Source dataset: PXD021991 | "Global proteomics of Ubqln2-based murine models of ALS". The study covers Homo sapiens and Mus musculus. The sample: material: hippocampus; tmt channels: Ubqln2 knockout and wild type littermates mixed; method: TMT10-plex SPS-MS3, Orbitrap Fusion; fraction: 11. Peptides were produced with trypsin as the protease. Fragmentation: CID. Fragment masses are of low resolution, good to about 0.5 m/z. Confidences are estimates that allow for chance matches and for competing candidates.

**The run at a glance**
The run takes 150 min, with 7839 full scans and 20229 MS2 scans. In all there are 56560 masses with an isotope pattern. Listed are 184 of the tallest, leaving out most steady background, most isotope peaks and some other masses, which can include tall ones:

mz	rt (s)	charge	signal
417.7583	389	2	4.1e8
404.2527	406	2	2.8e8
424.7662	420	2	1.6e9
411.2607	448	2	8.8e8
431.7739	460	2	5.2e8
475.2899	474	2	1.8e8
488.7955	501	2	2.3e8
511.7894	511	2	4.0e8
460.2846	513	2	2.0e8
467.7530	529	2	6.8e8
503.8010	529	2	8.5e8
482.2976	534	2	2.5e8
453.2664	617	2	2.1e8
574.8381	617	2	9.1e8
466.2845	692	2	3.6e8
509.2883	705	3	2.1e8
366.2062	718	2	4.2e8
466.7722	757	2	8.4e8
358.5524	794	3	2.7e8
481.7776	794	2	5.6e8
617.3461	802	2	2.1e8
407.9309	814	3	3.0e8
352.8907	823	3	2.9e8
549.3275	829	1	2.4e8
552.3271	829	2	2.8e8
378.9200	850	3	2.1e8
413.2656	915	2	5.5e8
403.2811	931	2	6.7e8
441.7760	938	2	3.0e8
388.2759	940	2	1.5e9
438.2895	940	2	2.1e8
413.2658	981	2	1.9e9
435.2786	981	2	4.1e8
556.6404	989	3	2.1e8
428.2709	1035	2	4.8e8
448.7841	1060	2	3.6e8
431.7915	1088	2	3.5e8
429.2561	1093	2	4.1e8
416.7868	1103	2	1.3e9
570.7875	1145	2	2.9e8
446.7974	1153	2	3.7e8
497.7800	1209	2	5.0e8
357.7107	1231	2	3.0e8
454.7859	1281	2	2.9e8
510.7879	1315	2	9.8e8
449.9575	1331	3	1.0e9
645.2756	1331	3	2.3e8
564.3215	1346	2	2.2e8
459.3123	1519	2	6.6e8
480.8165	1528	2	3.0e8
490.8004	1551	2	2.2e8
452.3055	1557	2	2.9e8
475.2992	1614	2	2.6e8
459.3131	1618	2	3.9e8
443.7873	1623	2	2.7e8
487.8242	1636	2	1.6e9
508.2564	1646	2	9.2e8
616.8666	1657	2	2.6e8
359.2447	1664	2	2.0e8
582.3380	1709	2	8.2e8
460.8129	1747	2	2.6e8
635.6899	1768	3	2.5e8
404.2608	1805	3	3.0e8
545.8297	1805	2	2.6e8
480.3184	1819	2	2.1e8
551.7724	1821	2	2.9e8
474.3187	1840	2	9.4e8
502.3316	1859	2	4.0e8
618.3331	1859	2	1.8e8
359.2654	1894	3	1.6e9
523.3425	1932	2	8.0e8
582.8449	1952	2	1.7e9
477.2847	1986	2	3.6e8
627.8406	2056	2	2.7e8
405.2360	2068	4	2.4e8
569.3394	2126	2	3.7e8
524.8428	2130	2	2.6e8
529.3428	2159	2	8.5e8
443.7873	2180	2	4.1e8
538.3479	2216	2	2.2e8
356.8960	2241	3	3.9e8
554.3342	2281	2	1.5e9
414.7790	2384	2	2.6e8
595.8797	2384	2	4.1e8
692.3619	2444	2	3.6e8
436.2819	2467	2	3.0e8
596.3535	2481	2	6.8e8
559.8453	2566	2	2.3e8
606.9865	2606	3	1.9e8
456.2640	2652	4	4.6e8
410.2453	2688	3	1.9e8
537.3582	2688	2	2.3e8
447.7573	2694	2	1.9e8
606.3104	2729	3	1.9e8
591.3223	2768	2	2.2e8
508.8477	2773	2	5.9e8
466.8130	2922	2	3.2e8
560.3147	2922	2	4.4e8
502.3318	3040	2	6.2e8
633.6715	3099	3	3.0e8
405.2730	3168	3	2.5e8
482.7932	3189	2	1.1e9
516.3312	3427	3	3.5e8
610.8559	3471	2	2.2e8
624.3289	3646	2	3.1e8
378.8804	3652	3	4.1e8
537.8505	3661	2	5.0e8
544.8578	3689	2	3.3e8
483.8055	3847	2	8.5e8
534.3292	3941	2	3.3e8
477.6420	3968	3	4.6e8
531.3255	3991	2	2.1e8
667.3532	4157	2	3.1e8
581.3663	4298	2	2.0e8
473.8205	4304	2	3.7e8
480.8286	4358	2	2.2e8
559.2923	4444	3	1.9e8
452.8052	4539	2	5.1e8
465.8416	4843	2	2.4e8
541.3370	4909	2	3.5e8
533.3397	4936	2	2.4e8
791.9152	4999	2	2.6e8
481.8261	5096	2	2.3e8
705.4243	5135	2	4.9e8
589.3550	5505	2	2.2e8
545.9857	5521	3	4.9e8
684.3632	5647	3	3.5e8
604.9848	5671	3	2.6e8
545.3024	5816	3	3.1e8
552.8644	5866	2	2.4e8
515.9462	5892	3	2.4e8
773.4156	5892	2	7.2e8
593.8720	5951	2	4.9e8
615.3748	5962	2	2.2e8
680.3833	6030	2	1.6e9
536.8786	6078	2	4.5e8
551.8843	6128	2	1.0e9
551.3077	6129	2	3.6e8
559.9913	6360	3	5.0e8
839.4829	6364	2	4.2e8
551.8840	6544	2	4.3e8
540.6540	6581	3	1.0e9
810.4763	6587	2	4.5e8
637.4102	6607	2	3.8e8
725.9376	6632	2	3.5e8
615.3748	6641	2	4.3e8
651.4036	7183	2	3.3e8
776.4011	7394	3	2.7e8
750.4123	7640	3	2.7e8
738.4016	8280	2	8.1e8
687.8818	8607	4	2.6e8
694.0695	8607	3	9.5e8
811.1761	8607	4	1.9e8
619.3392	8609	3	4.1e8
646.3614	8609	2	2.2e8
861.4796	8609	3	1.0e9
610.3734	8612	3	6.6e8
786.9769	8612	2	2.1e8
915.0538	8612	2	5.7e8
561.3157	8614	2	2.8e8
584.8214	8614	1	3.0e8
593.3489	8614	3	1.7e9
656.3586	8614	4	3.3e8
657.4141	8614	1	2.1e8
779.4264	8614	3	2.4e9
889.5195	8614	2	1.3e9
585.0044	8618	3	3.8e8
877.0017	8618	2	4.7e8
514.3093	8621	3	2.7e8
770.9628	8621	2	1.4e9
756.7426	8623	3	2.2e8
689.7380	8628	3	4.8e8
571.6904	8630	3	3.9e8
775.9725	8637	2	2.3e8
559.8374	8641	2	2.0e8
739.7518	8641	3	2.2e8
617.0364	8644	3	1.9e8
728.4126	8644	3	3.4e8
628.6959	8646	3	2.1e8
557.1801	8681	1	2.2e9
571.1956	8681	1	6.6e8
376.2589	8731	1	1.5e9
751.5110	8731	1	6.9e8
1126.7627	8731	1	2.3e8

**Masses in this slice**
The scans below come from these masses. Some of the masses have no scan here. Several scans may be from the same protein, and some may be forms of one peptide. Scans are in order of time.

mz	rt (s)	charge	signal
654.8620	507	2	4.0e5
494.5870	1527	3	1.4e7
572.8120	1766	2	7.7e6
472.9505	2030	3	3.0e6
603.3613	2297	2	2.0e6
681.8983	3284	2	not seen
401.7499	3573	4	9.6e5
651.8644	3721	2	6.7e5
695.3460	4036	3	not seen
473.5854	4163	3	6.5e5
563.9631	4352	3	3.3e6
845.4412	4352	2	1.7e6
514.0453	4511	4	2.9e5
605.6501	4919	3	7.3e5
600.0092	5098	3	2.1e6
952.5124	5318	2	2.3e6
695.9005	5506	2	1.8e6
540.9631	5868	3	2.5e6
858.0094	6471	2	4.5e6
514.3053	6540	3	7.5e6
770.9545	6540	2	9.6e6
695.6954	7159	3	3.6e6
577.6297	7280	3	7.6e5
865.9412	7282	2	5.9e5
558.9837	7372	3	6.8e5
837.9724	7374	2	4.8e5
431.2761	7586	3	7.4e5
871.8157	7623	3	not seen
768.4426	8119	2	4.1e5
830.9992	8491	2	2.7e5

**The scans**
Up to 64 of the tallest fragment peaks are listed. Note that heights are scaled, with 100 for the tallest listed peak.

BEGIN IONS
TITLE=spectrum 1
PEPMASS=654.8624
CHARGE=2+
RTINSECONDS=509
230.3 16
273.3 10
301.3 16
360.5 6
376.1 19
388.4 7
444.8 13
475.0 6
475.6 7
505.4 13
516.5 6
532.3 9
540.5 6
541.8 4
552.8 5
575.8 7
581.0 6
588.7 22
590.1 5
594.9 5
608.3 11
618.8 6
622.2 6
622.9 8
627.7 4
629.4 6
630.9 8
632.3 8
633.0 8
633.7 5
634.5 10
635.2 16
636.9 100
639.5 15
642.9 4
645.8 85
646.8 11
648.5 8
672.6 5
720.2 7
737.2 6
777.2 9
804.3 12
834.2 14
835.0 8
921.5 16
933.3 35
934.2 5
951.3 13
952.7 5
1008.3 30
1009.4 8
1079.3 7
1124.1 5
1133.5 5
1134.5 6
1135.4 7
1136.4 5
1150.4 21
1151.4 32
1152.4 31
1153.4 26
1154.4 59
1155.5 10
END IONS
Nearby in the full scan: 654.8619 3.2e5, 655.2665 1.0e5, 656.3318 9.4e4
Peaks accounted for: {"b1": 301.3, "y1": 376.1, "y2": 505.4, "b4": 532.3, "p-H2O++": 645.8, "y4": 720.2, "y5": 777.2, "b7": 804.3, "y6": 834.2, "y7": 921.5, "b8": 933.3, "b8 13C": 934.2, "y8": 1008.3, "y8 13C": 1009.4}
Shortlist:
1. (+229.16)-ASSGGSQEK(+229.16): 99%
Source protein: Lysine-specific demethylase 9 (Rsbn1, Q80T69)

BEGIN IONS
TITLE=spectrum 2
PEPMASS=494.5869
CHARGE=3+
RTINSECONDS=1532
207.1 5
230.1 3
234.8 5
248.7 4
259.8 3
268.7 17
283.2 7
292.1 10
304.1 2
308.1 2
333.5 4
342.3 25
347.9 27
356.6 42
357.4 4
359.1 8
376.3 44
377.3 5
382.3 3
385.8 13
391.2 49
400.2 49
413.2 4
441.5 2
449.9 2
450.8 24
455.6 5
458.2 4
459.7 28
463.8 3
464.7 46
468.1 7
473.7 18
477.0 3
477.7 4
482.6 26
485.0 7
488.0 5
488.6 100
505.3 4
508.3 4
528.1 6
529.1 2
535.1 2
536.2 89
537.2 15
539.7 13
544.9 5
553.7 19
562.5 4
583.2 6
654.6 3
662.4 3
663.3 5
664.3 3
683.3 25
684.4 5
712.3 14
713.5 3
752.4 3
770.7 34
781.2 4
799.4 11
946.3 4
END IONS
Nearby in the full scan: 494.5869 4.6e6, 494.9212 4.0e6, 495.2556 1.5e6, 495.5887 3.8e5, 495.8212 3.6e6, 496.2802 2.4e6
Peaks accounted for: {"y2++": 268.7, "b3++": 292.1, "y3++": 342.3, "b4-H2O++": 347.9, "b4++": 356.6, "b1": 359.1, "y1": 376.3, "y1 13C": 377.3, "y4++": 385.8, "b5-H2O++": 391.2, "b5++": 400.2, "b6-H2O++": 464.7, "b6++": 473.7, "p-H2O+++": 488.6, "y2": 536.2, "y2 13C": 537.2, "b7++": 553.7, "y7++": 562.5, "b3": 583.2, "y3": 683.3, "y3 13C": 684.4, "b4": 712.3, "b4 13C": 713.5, "b5": 799.4, "b6": 946.3}
Shortlist:
1. (+229.16)-EHSESFC(+57.02)K(+229.16): 99%
Source protein: Serine/threonine-protein kinase MRCK beta (Cdc42bpb, Q7TT50)

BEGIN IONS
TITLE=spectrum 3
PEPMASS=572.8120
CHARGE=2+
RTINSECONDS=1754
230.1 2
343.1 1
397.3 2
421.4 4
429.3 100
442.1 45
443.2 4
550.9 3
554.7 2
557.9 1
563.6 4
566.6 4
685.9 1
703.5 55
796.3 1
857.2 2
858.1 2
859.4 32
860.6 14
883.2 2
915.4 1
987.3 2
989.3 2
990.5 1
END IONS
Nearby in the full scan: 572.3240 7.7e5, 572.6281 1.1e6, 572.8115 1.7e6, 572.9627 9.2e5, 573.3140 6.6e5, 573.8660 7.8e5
Peaks accounted for: {"b2": 442.1, "b2 13C": 443.2, "p-H2O++": 563.6, "y7": 703.5, "b6": 796.3}
Shortlist:
1. (+229.16)-PDPGSLSSR: 60%

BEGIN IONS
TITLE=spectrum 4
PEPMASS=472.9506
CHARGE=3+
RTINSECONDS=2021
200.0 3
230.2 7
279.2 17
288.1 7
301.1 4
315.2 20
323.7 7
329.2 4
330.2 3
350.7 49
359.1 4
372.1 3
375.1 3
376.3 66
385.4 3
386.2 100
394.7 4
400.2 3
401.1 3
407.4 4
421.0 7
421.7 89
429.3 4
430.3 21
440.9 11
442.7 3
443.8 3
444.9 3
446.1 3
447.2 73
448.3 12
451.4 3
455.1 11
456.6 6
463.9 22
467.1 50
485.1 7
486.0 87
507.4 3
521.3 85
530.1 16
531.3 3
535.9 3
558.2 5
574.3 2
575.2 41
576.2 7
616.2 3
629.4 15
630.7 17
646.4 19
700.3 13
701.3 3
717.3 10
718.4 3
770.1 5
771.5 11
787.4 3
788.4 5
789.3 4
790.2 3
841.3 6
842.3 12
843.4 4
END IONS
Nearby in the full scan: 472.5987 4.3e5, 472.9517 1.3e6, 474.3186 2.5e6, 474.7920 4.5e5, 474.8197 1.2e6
Peaks accounted for: {"b3++ or y4-NH3++": 315.2, "y4++": 323.7, "b4++": 350.7, "y1": 376.3, "b5++": 386.2, "y6++": 394.7, "b6++": 421.7, "y2-NH3": 430.3, "y2": 447.2, "y2 13C": 448.3, "p-H2O+++": 467.1, "b7++": 486.0, "b8++": 521.3, "b2": 530.1, "y3": 575.2, "y3 13C": 576.2, "b3": 629.4, "y4": 646.4, "b4": 700.3, "b4 13C": 701.3, "y5": 717.3, "y5 13C": 718.4, "b5 or y6-NH3": 771.5, "y6": 788.4, "b6": 842.3, "b6 13C": 843.4}
Shortlist:
1. (+229.16)-YHVAAAQAK(+229.16): 99%
Source protein: Coiled-coil and C2 domain-containing protein 1A (Cc2d1a, Q8K1A6)

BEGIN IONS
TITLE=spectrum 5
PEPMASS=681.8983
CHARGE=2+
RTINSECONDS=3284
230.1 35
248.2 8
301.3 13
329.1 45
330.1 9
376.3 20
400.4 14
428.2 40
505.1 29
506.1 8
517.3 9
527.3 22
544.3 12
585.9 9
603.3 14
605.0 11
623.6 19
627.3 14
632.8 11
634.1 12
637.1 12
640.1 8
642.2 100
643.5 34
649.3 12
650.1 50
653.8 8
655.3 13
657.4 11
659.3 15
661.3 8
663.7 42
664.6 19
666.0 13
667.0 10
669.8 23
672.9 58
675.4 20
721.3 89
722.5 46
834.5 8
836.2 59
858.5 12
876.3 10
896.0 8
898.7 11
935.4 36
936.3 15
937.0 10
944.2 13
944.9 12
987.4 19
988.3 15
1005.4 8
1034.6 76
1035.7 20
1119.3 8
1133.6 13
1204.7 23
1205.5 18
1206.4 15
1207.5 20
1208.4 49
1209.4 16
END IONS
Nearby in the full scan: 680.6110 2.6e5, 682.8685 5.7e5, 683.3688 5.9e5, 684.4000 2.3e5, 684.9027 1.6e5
Peaks accounted for: {"b1": 329.1, "y1": 376.3, "b2": 428.2, "y2": 505.1, "y2 13C": 506.1, "b3": 527.3, "b4": 642.2, "p-H2O++": 672.9, "y4": 721.3, "y5": 836.2, "y6": 935.4, "y6 13C": 936.3, "b7": 987.4, "b7 13C": 988.3, "y7": 1034.6, "y7 13C": 1035.7}
Shortlist:
1. (+229.16)-VVVDSEEK(+229.16): 99%
Source protein: tRNA (guanine(27)-N(2))-dimethyltransferase (Trmt1l, A2RSY6)

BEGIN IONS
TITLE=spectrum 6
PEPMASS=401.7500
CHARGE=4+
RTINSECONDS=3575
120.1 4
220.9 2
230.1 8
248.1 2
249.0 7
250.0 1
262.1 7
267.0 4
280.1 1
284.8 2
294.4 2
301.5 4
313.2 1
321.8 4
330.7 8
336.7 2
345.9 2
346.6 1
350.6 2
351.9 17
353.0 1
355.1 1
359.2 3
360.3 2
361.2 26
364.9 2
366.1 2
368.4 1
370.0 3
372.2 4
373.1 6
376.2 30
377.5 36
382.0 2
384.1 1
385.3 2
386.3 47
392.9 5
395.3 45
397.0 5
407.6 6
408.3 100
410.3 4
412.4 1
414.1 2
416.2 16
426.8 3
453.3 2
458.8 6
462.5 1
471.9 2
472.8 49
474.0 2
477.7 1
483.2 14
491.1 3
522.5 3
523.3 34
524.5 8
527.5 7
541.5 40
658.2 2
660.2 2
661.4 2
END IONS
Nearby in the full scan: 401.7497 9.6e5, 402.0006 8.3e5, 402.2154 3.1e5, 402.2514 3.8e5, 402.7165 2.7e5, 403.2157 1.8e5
Peaks accounted for: {"immonium F": 120.1, "y3++": 330.7, "b5+++": 361.2, "y1": 376.2, "y4++": 395.3, "b3++": 408.3, "b4++": 472.8, "y2": 523.3, "b5++": 541.5}
Shortlist:
1. (+229.16)-K(+229.16)IDEHFK(+229.16): 98%
Source protein: Probable E3 ubiquitin-protein ligase HERC3 (HERC3, Q15034, Homo sapiens)

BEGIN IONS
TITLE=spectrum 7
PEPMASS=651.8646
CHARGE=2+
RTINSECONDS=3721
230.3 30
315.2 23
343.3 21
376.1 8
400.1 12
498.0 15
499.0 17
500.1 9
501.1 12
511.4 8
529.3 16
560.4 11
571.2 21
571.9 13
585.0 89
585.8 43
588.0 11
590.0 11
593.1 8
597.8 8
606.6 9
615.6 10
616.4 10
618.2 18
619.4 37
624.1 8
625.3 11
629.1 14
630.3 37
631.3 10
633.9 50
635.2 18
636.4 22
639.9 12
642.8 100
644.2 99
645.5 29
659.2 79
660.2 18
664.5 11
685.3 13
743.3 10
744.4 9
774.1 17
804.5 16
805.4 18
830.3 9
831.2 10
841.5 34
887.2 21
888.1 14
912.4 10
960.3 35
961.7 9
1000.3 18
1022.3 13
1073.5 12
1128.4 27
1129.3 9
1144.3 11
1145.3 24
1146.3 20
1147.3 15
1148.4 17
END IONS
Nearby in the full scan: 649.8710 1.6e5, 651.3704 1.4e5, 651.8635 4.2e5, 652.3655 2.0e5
Peaks accounted for: {"a1": 315.2, "b1": 343.3, "b2": 400.1, "a3": 501.1, "b3": 529.3, "p-H2O++": 642.8, "b4": 644.2, "y6": 659.2, "y6 13C": 660.2, "b5": 743.3, "y7": 774.1, "b6": 830.3, "b7": 887.2, "b7 13C": 888.1, "y9": 960.3, "b8": 1000.3, "b9": 1128.4, "b9 13C": 1129.3}
Shortlist:
1. (+229.16)-IGEDVSGLQR: 99%
Source protein: Coactosin-like protein (Cotl1, Q9CQI6)

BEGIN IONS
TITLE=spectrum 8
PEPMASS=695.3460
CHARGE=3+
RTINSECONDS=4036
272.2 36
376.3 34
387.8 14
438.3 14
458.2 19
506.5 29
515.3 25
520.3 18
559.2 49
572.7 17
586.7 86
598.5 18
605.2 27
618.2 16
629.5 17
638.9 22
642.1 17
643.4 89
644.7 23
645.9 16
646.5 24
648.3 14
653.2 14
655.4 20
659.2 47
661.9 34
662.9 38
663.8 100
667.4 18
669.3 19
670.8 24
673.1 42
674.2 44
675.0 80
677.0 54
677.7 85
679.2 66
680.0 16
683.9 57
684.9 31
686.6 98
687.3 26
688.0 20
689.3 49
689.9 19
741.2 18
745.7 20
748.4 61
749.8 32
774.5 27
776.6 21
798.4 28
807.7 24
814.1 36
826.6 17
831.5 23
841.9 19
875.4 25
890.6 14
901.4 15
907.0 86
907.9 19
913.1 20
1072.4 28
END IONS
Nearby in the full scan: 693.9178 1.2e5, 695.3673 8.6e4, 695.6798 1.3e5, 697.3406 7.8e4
Peaks accounted for: {"y2": 272.2, "y4": 458.2, "b3": 515.3, "b8++": 586.7, "b11++": 749.8, "b5": 774.5, "y7": 798.4, "b12++": 814.1, "b6": 875.4, "b14++": 907.0, "y9": 1072.4}
Shortlist:
1. (+229.16)-EGVC(+57.02)VTHC(+57.02)NVLQGEPR: 99%
Source protein: Receptor tyrosine-protein kinase erbB-3 (Erbb3, Q61526)

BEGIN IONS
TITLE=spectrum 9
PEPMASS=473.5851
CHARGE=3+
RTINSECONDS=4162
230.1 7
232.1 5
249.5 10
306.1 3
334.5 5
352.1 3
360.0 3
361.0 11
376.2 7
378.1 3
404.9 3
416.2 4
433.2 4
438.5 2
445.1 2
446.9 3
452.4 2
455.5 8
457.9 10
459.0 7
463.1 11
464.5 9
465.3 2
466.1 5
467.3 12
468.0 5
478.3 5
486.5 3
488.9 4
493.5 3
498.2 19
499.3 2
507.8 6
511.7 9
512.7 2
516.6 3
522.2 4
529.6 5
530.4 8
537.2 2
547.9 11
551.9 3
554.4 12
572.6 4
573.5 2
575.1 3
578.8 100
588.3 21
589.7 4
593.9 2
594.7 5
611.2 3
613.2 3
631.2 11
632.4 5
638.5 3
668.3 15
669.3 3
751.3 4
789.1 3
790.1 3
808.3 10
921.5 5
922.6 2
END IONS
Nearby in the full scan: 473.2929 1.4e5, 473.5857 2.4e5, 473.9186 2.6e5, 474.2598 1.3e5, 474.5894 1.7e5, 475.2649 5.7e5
Peaks accounted for: {"y2": 232.1, "y4++": 249.5, "y5++": 306.1, "y3 or b1": 361.0, "y7++": 416.2, "y4": 498.2, "y4 13C": 499.3, "b3": 588.3, "y5": 611.2, "y6": 668.3, "y6 13C": 669.3, "b4": 751.3, "b5": 808.3, "b6": 921.5, "b6 13C": 922.6}
Shortlist:
1. (+229.16)-MNLYGLHEGR: 99%
Source protein: Tenascin XB (Tnxb, A0A5F8MPH8)

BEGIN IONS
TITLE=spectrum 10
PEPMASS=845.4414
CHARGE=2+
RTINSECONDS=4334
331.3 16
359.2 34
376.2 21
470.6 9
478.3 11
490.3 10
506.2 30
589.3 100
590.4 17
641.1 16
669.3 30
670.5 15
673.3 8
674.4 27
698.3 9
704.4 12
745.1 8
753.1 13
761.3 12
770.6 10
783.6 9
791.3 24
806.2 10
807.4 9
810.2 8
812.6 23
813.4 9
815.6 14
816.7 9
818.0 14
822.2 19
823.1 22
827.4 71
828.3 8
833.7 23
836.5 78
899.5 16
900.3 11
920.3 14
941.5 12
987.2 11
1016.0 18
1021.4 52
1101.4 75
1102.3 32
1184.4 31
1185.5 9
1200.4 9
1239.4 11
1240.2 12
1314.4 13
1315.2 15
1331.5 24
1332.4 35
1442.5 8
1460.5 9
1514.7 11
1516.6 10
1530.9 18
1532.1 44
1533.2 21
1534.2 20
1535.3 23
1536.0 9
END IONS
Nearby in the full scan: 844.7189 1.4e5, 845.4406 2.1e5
Peaks accounted for: {"b1": 359.2, "y1": 376.2, "a2": 478.3, "y2": 490.3, "b2": 506.2, "y3": 589.3, "y3 13C": 590.4, "a3": 641.1, "b3": 669.3, "b3 13C": 670.5, "y4": 704.4, "y5": 791.3, "p-H2O++": 836.5, "b5": 899.5, "b5 13C": 900.3, "y6": 920.3, "y7": 1021.4, "b7": 1101.4, "b7 13C": 1102.3, "y8": 1184.4, "y8 13C": 1185.5, "b8": 1200.4, "b9": 1314.4, "y9": 1331.5}
Shortlist:
1. (+229.16)-EFYTESDVNK(+229.16): 99%
Source protein: Adenylate cyclase type 2 (Adcy2, Q80TL1)

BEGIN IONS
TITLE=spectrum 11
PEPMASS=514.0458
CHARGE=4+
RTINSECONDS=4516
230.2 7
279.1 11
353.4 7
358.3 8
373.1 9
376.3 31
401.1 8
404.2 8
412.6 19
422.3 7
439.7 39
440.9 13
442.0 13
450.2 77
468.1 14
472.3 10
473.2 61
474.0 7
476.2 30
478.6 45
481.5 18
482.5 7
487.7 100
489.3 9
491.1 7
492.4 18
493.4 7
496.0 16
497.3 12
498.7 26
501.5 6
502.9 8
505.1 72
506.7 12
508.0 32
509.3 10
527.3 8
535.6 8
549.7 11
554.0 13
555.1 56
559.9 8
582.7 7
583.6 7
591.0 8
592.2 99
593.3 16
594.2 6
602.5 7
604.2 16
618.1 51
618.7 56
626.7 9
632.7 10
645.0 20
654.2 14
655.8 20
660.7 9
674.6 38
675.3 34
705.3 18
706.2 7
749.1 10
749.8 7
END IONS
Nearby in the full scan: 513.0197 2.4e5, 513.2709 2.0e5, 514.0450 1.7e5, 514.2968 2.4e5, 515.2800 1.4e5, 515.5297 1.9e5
Peaks accounted for: {"y1": 376.3, "b9+++": 450.2, "y6++ or y10+++": 478.6, "b2": 492.4, "b2 13C": 493.4, "y2": 505.1, "b7++": 549.7, "y3 or a3": 592.2, "b8++": 618.7, "y9++": 660.7, "b9++": 674.6, "y4": 705.3, "y4 13C": 706.2}
Shortlist:
1. (+229.16)-VYQNHVQHLISEK(+229.16): 95%
Source protein: Rho GTPase-activating protein 5 (Arhgap5, P97393)

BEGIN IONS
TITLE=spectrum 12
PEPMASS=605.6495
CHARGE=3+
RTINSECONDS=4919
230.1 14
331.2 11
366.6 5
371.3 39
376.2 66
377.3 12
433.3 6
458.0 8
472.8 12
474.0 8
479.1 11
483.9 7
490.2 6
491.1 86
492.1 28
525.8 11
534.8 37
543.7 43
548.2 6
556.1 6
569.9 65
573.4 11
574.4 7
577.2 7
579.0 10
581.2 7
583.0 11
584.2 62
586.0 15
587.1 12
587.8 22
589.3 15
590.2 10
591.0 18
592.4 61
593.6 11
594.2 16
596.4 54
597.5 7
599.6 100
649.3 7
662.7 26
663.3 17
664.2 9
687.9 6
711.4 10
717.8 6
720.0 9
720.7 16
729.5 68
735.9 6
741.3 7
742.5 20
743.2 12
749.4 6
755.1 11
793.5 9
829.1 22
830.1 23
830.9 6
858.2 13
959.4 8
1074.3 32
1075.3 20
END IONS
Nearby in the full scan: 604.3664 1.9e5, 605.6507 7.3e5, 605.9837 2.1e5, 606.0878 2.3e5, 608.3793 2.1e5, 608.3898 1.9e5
Peaks accounted for: {"b1": 331.2, "y4++": 371.3, "y1": 376.2, "y1 13C": 377.3, "y6++": 479.1, "y2": 491.1, "y2 13C": 492.1, "y7++": 543.7, "p-H2O+++": 599.6, "b9++": 662.7, "b10-H2O++ or b4-H2O": 711.4, "b10++": 720.7, "b4": 729.5, "y4": 741.3, "y10++": 743.2, "b5": 858.2, "b6": 959.4, "b7": 1074.3, "b7 13C": 1075.3}
Shortlist:
1. (+229.16)-TPWDETDHIDK(+229.16): 99%
Source protein: Rho GTPase-activating protein 5 (Arhgap5, P97393)

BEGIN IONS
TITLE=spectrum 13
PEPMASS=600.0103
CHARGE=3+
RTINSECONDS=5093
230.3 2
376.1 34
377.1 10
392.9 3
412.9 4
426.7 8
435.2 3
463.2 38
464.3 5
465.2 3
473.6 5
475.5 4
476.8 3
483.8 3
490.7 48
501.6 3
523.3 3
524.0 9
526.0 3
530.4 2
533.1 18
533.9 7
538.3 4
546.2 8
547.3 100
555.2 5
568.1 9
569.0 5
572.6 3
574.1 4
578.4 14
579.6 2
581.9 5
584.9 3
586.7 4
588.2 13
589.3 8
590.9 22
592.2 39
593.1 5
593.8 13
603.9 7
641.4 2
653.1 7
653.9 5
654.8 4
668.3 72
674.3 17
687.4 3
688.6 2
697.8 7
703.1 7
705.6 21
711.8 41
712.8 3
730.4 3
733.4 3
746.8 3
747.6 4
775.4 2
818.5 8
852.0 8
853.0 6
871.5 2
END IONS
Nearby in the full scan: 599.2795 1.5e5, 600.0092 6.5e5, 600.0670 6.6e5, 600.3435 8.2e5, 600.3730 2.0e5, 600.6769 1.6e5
Peaks accounted for: {"y1": 376.1, "b6++": 426.7, "y2": 463.2, "y2 13C": 464.3, "b7++": 490.7, "y7++": 523.3, "b8++": 547.3, "y9-H2O++": 578.4, "y3": 592.2, "y3 13C": 593.1, "p-H2O+++": 593.8, "b10++": 668.3, "b11++": 711.8, "y5": 818.5}
Shortlist:
1. (+229.16)-EHEGAVQLLESK(+229.16): 99%
Source protein: RIMS-binding protein 2 (Rimbp2, Q80U40)

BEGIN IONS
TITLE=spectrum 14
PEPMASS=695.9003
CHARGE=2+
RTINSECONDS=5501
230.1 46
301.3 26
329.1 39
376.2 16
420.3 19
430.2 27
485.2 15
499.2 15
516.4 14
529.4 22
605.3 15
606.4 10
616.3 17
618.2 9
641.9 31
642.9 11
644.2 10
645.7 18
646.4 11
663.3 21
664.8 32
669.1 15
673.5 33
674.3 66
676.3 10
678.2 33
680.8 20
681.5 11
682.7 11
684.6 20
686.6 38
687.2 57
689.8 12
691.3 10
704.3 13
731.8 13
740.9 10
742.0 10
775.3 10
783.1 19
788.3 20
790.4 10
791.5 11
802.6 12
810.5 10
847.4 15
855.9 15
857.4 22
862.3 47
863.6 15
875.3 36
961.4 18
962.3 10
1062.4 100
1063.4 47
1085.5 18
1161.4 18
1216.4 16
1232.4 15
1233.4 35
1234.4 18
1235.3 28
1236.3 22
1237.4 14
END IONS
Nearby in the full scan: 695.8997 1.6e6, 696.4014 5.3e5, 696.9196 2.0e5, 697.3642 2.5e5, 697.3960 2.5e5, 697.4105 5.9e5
Peaks accounted for: {"b1": 329.1, "b2": 430.2, "y4-NH3": 499.2, "y4": 516.4, "b3": 529.4, "b4": 616.3, "p-H2O++": 686.6, "y6": 704.3, "y7": 775.3, "b6": 788.3, "b7-H2O": 857.4, "y8": 862.3, "b7": 875.3, "y9": 961.4, "y9 13C": 962.3, "y10": 1062.4, "y10 13C": 1063.4, "b9": 1085.5, "b10": 1216.4}
Shortlist:
1. (+229.16)-VTVSATSPLMR: 99%
Source protein: Zinc finger RNA binding protein 2 (Zfr2, E9Q5M4)

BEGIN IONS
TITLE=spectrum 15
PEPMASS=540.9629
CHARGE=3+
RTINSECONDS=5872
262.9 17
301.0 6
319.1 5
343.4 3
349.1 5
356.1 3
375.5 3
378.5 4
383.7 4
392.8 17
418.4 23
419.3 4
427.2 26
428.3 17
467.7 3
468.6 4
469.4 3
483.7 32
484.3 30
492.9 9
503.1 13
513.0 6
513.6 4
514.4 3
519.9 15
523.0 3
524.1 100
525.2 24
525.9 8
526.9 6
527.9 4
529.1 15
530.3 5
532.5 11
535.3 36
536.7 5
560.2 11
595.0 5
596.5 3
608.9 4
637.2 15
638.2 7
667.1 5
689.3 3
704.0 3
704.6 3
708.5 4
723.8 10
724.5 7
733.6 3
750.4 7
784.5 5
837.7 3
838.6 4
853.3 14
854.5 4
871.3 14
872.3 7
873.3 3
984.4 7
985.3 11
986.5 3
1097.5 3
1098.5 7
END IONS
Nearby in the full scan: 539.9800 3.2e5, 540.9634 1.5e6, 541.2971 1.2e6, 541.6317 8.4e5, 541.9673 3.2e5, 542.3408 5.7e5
Peaks accounted for: {"y4++": 262.9, "b5++": 392.8, "y3": 427.2, "b7-H2O++": 483.7, "b7++": 492.9, "b2": 503.1, "y4": 524.1, "y4 13C": 525.2, "y10++": 560.2, "y5": 637.2, "y5 13C": 638.2, "b11++": 723.8, "y6": 750.4, "b5": 784.5, "b6-H2O": 853.3, "b6-H2O 13C": 854.5, "b6": 871.3, "b6 13C": 872.3, "b7": 984.4, "b8": 1097.5}
Shortlist:
1. (+229.16)-IC(+57.02)PPSSLLPHDR: 99%
Source protein: BTB/POZ domain-containing protein KCTD16 (Kctd16, Q5DTY9)

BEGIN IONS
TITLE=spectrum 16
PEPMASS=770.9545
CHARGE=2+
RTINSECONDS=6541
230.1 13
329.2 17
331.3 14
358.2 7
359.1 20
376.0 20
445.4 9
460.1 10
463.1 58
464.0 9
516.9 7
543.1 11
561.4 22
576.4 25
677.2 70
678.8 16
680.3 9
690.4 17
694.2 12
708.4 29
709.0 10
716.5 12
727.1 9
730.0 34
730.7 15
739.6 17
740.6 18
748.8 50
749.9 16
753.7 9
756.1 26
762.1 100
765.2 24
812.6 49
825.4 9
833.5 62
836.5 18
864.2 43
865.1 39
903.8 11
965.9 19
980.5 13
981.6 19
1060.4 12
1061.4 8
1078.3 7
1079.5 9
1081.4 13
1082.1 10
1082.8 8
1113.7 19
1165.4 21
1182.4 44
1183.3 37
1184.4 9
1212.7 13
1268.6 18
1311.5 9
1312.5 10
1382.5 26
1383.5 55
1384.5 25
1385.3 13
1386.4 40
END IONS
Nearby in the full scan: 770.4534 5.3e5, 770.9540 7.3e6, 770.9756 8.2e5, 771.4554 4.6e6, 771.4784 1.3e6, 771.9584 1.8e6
Peaks accounted for: {"y1-H2O": 358.2, "b1": 359.1, "y1": 376.0, "b2": 460.1, "y2": 463.1, "y2 13C": 464.0, "b3-H2O": 543.1, "y3": 576.4, "y4": 677.2, "a4": 680.3, "b4-H2O": 690.4, "b4": 708.4, "p-H2O++": 762.1, "b5": 765.2, "y6": 833.5, "b6": 864.2, "y7": 980.5, "b8-H2O": 1060.4, "b8-H2O 13C": 1061.4, "b8": 1078.3, "y8": 1081.4, "b9": 1165.4, "y9": 1182.4, "y9 13C": 1183.3}
Shortlist:
1. (+229.16)-ETTFGVTLSK(+229.16): 99%
Source protein: Oligodendrocyte-myelin glycoprotein (Omg, Q63912)

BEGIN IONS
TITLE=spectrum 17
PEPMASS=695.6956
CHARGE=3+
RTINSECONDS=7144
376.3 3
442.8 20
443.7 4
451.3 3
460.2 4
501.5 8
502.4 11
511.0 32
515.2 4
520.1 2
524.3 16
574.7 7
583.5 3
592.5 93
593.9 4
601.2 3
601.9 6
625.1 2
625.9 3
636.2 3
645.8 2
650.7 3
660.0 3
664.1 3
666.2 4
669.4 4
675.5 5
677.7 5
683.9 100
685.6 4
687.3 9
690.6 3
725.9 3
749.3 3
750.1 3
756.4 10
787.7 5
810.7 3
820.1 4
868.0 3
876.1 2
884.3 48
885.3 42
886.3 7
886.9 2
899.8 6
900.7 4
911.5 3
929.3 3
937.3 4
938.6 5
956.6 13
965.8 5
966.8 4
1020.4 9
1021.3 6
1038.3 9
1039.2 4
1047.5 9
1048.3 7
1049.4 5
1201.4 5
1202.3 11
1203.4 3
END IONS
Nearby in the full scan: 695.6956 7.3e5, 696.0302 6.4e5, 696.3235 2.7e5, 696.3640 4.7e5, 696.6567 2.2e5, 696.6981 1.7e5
Peaks accounted for: {"y7++": 442.8, "b7-H2O++": 511.0, "y8++": 524.3, "y9++": 574.7, "b8-H2O++": 592.5, "b4": 749.3, "y7": 884.3, "b6": 937.3, "b7-H2O": 1020.4, "b7-H2O 13C": 1021.3, "b7": 1038.3, "b7 13C": 1039.2, "y8": 1047.5, "y8 13C": 1048.3, "b8": 1201.4}
Shortlist:
1. (+229.16)-YIQDSTTYPEQELLR: 99%
Source protein: Small G protein signaling modulator 1 (Sgsm1, Q8BPQ7)

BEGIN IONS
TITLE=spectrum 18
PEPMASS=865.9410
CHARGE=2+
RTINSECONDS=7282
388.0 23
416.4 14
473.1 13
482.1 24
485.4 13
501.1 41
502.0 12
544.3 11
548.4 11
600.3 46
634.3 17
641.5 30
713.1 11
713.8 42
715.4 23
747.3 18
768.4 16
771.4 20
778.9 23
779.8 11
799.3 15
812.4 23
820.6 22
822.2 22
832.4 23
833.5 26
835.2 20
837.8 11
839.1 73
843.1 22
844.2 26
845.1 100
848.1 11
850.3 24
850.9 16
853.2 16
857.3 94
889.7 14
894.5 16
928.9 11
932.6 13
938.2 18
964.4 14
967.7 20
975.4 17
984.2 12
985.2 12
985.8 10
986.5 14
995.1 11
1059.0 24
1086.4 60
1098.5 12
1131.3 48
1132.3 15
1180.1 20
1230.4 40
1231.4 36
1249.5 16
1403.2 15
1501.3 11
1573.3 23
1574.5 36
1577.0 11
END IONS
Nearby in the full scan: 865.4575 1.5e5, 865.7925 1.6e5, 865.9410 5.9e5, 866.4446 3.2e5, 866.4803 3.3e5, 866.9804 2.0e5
Peaks accounted for: {"b2": 388.0, "a3": 473.1, "y3": 482.1, "b3": 501.1, "b3 13C": 502.0, "b4": 600.3, "y12-H2O++": 713.8, "b5": 747.3, "y6": 799.3, "y7-NH3": 853.2, "b7": 932.6, "y8": 984.2, "y9": 1131.3, "y9 13C": 1132.3, "y10": 1230.4, "y10 13C": 1231.4, "b10": 1249.5}
Shortlist:
1. (+229.16)-GTIVFNATSEFC(+57.02)R: 99%
Source protein: U4/U6.U5 tri-snRNP-associated protein 1 (Sart1, Q9Z315)

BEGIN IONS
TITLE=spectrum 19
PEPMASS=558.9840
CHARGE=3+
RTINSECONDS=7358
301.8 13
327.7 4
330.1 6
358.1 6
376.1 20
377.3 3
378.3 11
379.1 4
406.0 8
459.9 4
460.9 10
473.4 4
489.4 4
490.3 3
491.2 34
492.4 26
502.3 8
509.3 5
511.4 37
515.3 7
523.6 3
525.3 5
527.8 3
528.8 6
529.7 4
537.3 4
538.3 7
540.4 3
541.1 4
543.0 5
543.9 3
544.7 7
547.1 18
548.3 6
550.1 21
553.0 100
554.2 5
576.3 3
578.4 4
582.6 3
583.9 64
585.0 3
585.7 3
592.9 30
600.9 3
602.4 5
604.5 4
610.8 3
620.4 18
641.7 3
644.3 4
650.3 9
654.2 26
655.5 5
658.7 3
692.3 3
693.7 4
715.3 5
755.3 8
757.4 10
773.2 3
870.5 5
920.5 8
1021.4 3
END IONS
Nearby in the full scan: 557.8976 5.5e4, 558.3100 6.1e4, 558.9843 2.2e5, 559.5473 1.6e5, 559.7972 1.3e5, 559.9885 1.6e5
Peaks accounted for: {"y1": 376.1, "y1 13C": 377.3, "y4++": 378.3, "b6++": 460.9, "y2": 491.2, "b7-H2O++": 502.3, "b7++": 511.4, "b3": 515.3, "p-H2O+++": 553.0, "b8-H2O++": 583.9, "b8++": 592.9, "b4": 644.3, "b9++": 650.3, "y3": 654.2, "y4": 755.3, "b5": 757.4, "b6": 920.5, "b7": 1021.4}
Shortlist:
1. (+229.16)-TLAELYTYDK(+229.16): 99%
Source protein: Vacuolar protein sorting-associated protein 41 homolog (Vps41, Q5KU39)

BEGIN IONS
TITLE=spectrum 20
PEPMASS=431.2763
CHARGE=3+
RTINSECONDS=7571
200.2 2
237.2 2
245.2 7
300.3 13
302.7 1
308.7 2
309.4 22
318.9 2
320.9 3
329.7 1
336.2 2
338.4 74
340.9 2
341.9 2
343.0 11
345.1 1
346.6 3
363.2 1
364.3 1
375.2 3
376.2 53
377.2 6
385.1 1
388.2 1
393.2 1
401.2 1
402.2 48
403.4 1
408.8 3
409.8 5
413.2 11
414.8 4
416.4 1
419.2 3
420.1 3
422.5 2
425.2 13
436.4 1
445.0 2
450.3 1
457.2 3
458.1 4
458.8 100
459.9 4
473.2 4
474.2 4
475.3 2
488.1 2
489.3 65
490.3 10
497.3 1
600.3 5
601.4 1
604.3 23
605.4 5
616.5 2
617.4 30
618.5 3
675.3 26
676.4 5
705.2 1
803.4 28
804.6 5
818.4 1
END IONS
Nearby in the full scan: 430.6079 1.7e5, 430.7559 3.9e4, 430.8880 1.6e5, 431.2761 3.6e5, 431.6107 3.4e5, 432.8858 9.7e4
Peaks accounted for: {"y2++": 245.2, "y3++": 309.4, "b4++": 338.4, "y1": 376.2, "y1 13C": 377.2, "b5++": 402.2, "p-H2O+++": 425.2, "b2": 457.2, "b6++": 458.8, "y2": 489.3, "y2 13C": 490.3, "y3-NH3": 600.3, "y3-NH3 13C": 601.4, "b3": 604.3, "b3 13C": 605.4, "y3": 617.4, "y3 13C": 618.5, "b4": 675.3, "b4 13C": 676.4, "b5": 803.4, "b5 13C": 804.6}
Shortlist:
1. (+229.16)-LNFAQLK(+229.16): 85%

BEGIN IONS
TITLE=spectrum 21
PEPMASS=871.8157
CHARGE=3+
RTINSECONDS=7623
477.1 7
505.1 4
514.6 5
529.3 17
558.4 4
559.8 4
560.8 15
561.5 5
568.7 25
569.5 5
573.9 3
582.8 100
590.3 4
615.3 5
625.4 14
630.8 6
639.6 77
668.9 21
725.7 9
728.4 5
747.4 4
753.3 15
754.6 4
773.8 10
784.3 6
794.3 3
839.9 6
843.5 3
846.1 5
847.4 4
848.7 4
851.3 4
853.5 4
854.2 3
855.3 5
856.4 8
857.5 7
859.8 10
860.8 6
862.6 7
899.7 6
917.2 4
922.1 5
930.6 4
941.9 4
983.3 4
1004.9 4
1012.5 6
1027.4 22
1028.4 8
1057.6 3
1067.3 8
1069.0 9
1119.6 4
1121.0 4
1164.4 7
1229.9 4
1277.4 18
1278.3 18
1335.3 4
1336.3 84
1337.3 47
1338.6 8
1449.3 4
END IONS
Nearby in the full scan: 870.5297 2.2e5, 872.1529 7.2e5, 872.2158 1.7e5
Peaks accounted for: {"y2": 477.1, "b10++": 582.8, "y3": 590.3, "b5": 615.3, "b11++": 639.6, "y10++": 668.9, "y11++": 725.7, "y4": 753.3, "b14++": 773.8, "b18++": 1012.5, "b9": 1027.4, "b19++": 1069.0, "b20++": 1119.6}
Shortlist:
1. (+229.16)-SIAGGIGNQHIPGDNSIYITK(+229.16): 99%
Source protein: Disks large homolog 3 (Dlg3, P70175)

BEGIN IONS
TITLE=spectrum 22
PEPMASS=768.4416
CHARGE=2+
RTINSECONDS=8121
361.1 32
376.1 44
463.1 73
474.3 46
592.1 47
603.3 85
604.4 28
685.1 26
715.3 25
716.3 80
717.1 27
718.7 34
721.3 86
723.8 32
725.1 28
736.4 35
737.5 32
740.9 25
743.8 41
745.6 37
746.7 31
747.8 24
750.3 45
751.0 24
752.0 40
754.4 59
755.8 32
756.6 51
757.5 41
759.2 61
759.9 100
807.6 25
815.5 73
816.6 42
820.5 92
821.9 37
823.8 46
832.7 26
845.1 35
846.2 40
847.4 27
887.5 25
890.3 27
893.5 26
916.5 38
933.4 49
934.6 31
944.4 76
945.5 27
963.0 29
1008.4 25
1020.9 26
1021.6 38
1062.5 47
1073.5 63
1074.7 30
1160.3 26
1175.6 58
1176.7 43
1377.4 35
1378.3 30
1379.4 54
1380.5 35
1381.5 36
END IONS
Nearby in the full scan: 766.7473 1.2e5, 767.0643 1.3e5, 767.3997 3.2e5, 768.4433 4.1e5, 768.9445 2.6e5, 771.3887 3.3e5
Peaks accounted for: {"b1": 361.1, "y1": 376.1, "y2": 463.1, "b2": 474.3, "y3": 592.1, "b3": 603.3, "b3 13C": 604.4, "b4": 716.3, "b4 13C": 717.1, "y4": 721.3, "p-H2O++": 759.2, "b5": 815.5, "b5 13C": 816.6, "y5": 820.5, "y6": 933.4, "y6 13C": 934.6, "b6": 944.4, "b6 13C": 945.5, "y7": 1062.5, "b7": 1073.5, "b8": 1160.3, "y8": 1175.6, "y8 13C": 1176.7}
Shortlist:
1. (+229.16)-MLQ(+0.98)LVEESK(+229.16): 99%
Source protein: Synaptosomal-associated protein 25 (Snap25, P60879)

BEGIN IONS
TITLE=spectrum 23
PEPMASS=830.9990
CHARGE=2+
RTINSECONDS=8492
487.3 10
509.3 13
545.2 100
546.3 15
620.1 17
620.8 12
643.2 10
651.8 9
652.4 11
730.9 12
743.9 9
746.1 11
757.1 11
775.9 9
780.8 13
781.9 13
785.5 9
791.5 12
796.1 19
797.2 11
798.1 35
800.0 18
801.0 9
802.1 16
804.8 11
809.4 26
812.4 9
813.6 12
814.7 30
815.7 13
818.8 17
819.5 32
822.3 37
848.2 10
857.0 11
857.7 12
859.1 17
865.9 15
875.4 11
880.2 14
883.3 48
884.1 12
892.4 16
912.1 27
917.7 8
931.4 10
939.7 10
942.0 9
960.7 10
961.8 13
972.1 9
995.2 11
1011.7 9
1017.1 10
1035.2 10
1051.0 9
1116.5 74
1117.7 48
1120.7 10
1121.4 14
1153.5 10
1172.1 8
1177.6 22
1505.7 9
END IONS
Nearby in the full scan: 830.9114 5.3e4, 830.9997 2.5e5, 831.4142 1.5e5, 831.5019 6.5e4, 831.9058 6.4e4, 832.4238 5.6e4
Peaks accounted for: no assignments
Shortlist: none found

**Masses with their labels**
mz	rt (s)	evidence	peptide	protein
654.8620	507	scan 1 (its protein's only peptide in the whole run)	(+229.16)-ASSGGSQEK(+229.16)	Rsbn1 (rests on one peptide)
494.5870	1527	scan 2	(+229.16)-EHSESFC(+57.02)K(+229.16)	Cdc42bpb
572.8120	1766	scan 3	(+229.16)-PDPGSLSSR (uncertain)	-
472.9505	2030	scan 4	(+229.16)-YHVAAAQAK(+229.16)	Cc2d1a
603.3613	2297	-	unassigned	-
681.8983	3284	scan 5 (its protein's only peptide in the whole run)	(+229.16)-VVVDSEEK(+229.16)	Trmt1l (rests on one peptide)
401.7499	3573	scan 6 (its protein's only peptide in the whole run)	(+229.16)-K(+229.16)IDEHFK(+229.16)	HERC3 (rests on one peptide)
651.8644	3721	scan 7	(+229.16)-IGEDVSGLQR	Cotl1
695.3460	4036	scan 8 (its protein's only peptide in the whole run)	(+229.16)-EGVC(+57.02)VTHC(+57.02)NVLQGEPR	Erbb3 (rests on one peptide)
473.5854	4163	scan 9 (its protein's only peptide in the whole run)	(+229.16)-MNLYGLHEGR	Tnxb (rests on one peptide)
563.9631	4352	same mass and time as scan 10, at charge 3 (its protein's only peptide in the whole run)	(+229.16)-EFYTESDVNK(+229.16)	Adcy2 (rests on one peptide)
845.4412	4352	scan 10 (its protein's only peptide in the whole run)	(+229.16)-EFYTESDVNK(+229.16)	Adcy2 (rests on one peptide)
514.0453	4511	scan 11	(+229.16)-VYQNHVQHLISEK(+229.16)	Arhgap5
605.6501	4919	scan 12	(+229.16)-TPWDETDHIDK(+229.16)	Arhgap5
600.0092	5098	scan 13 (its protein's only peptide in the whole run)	(+229.16)-EHEGAVQLLESK(+229.16)	Rimbp2 (rests on one peptide)
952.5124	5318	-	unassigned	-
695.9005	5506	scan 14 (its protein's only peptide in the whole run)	(+229.16)-VTVSATSPLMR	Zfr2 (rests on one peptide)
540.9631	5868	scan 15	(+229.16)-IC(+57.02)PPSSLLPHDR	Kctd16
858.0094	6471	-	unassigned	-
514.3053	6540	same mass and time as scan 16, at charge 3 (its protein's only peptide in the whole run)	(+229.16)-ETTFGVTLSK(+229.16)	Omg (rests on one peptide)
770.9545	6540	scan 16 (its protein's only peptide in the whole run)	(+229.16)-ETTFGVTLSK(+229.16)	Omg (rests on one peptide)
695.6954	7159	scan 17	(+229.16)-YIQDSTTYPEQELLR	Sgsm1
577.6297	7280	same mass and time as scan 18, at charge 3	(+229.16)-GTIVFNATSEFC(+57.02)R	Sart1
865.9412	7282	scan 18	(+229.16)-GTIVFNATSEFC(+57.02)R	Sart1
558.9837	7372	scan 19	(+229.16)-TLAELYTYDK(+229.16)	Vps41
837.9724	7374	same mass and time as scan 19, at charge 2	(+229.16)-TLAELYTYDK(+229.16)	Vps41
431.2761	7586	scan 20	(+229.16)-LNFAQLK(+229.16)	-
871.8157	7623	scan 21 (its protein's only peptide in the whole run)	(+229.16)-SIAGGIGNQHIPGDNSIYITK(+229.16)	Dlg3 (rests on one peptide)
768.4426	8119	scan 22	(+229.16)-MLQ(+0.98)LVEESK(+229.16)	Snap25
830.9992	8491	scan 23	unassigned	-

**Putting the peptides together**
- Scans 11 and 12: 2 peptides of Rho GTPase-activating protein 5 (Arhgap5, P97393). These scans cover residues 384-394 and 413-425 of its 1503 residues.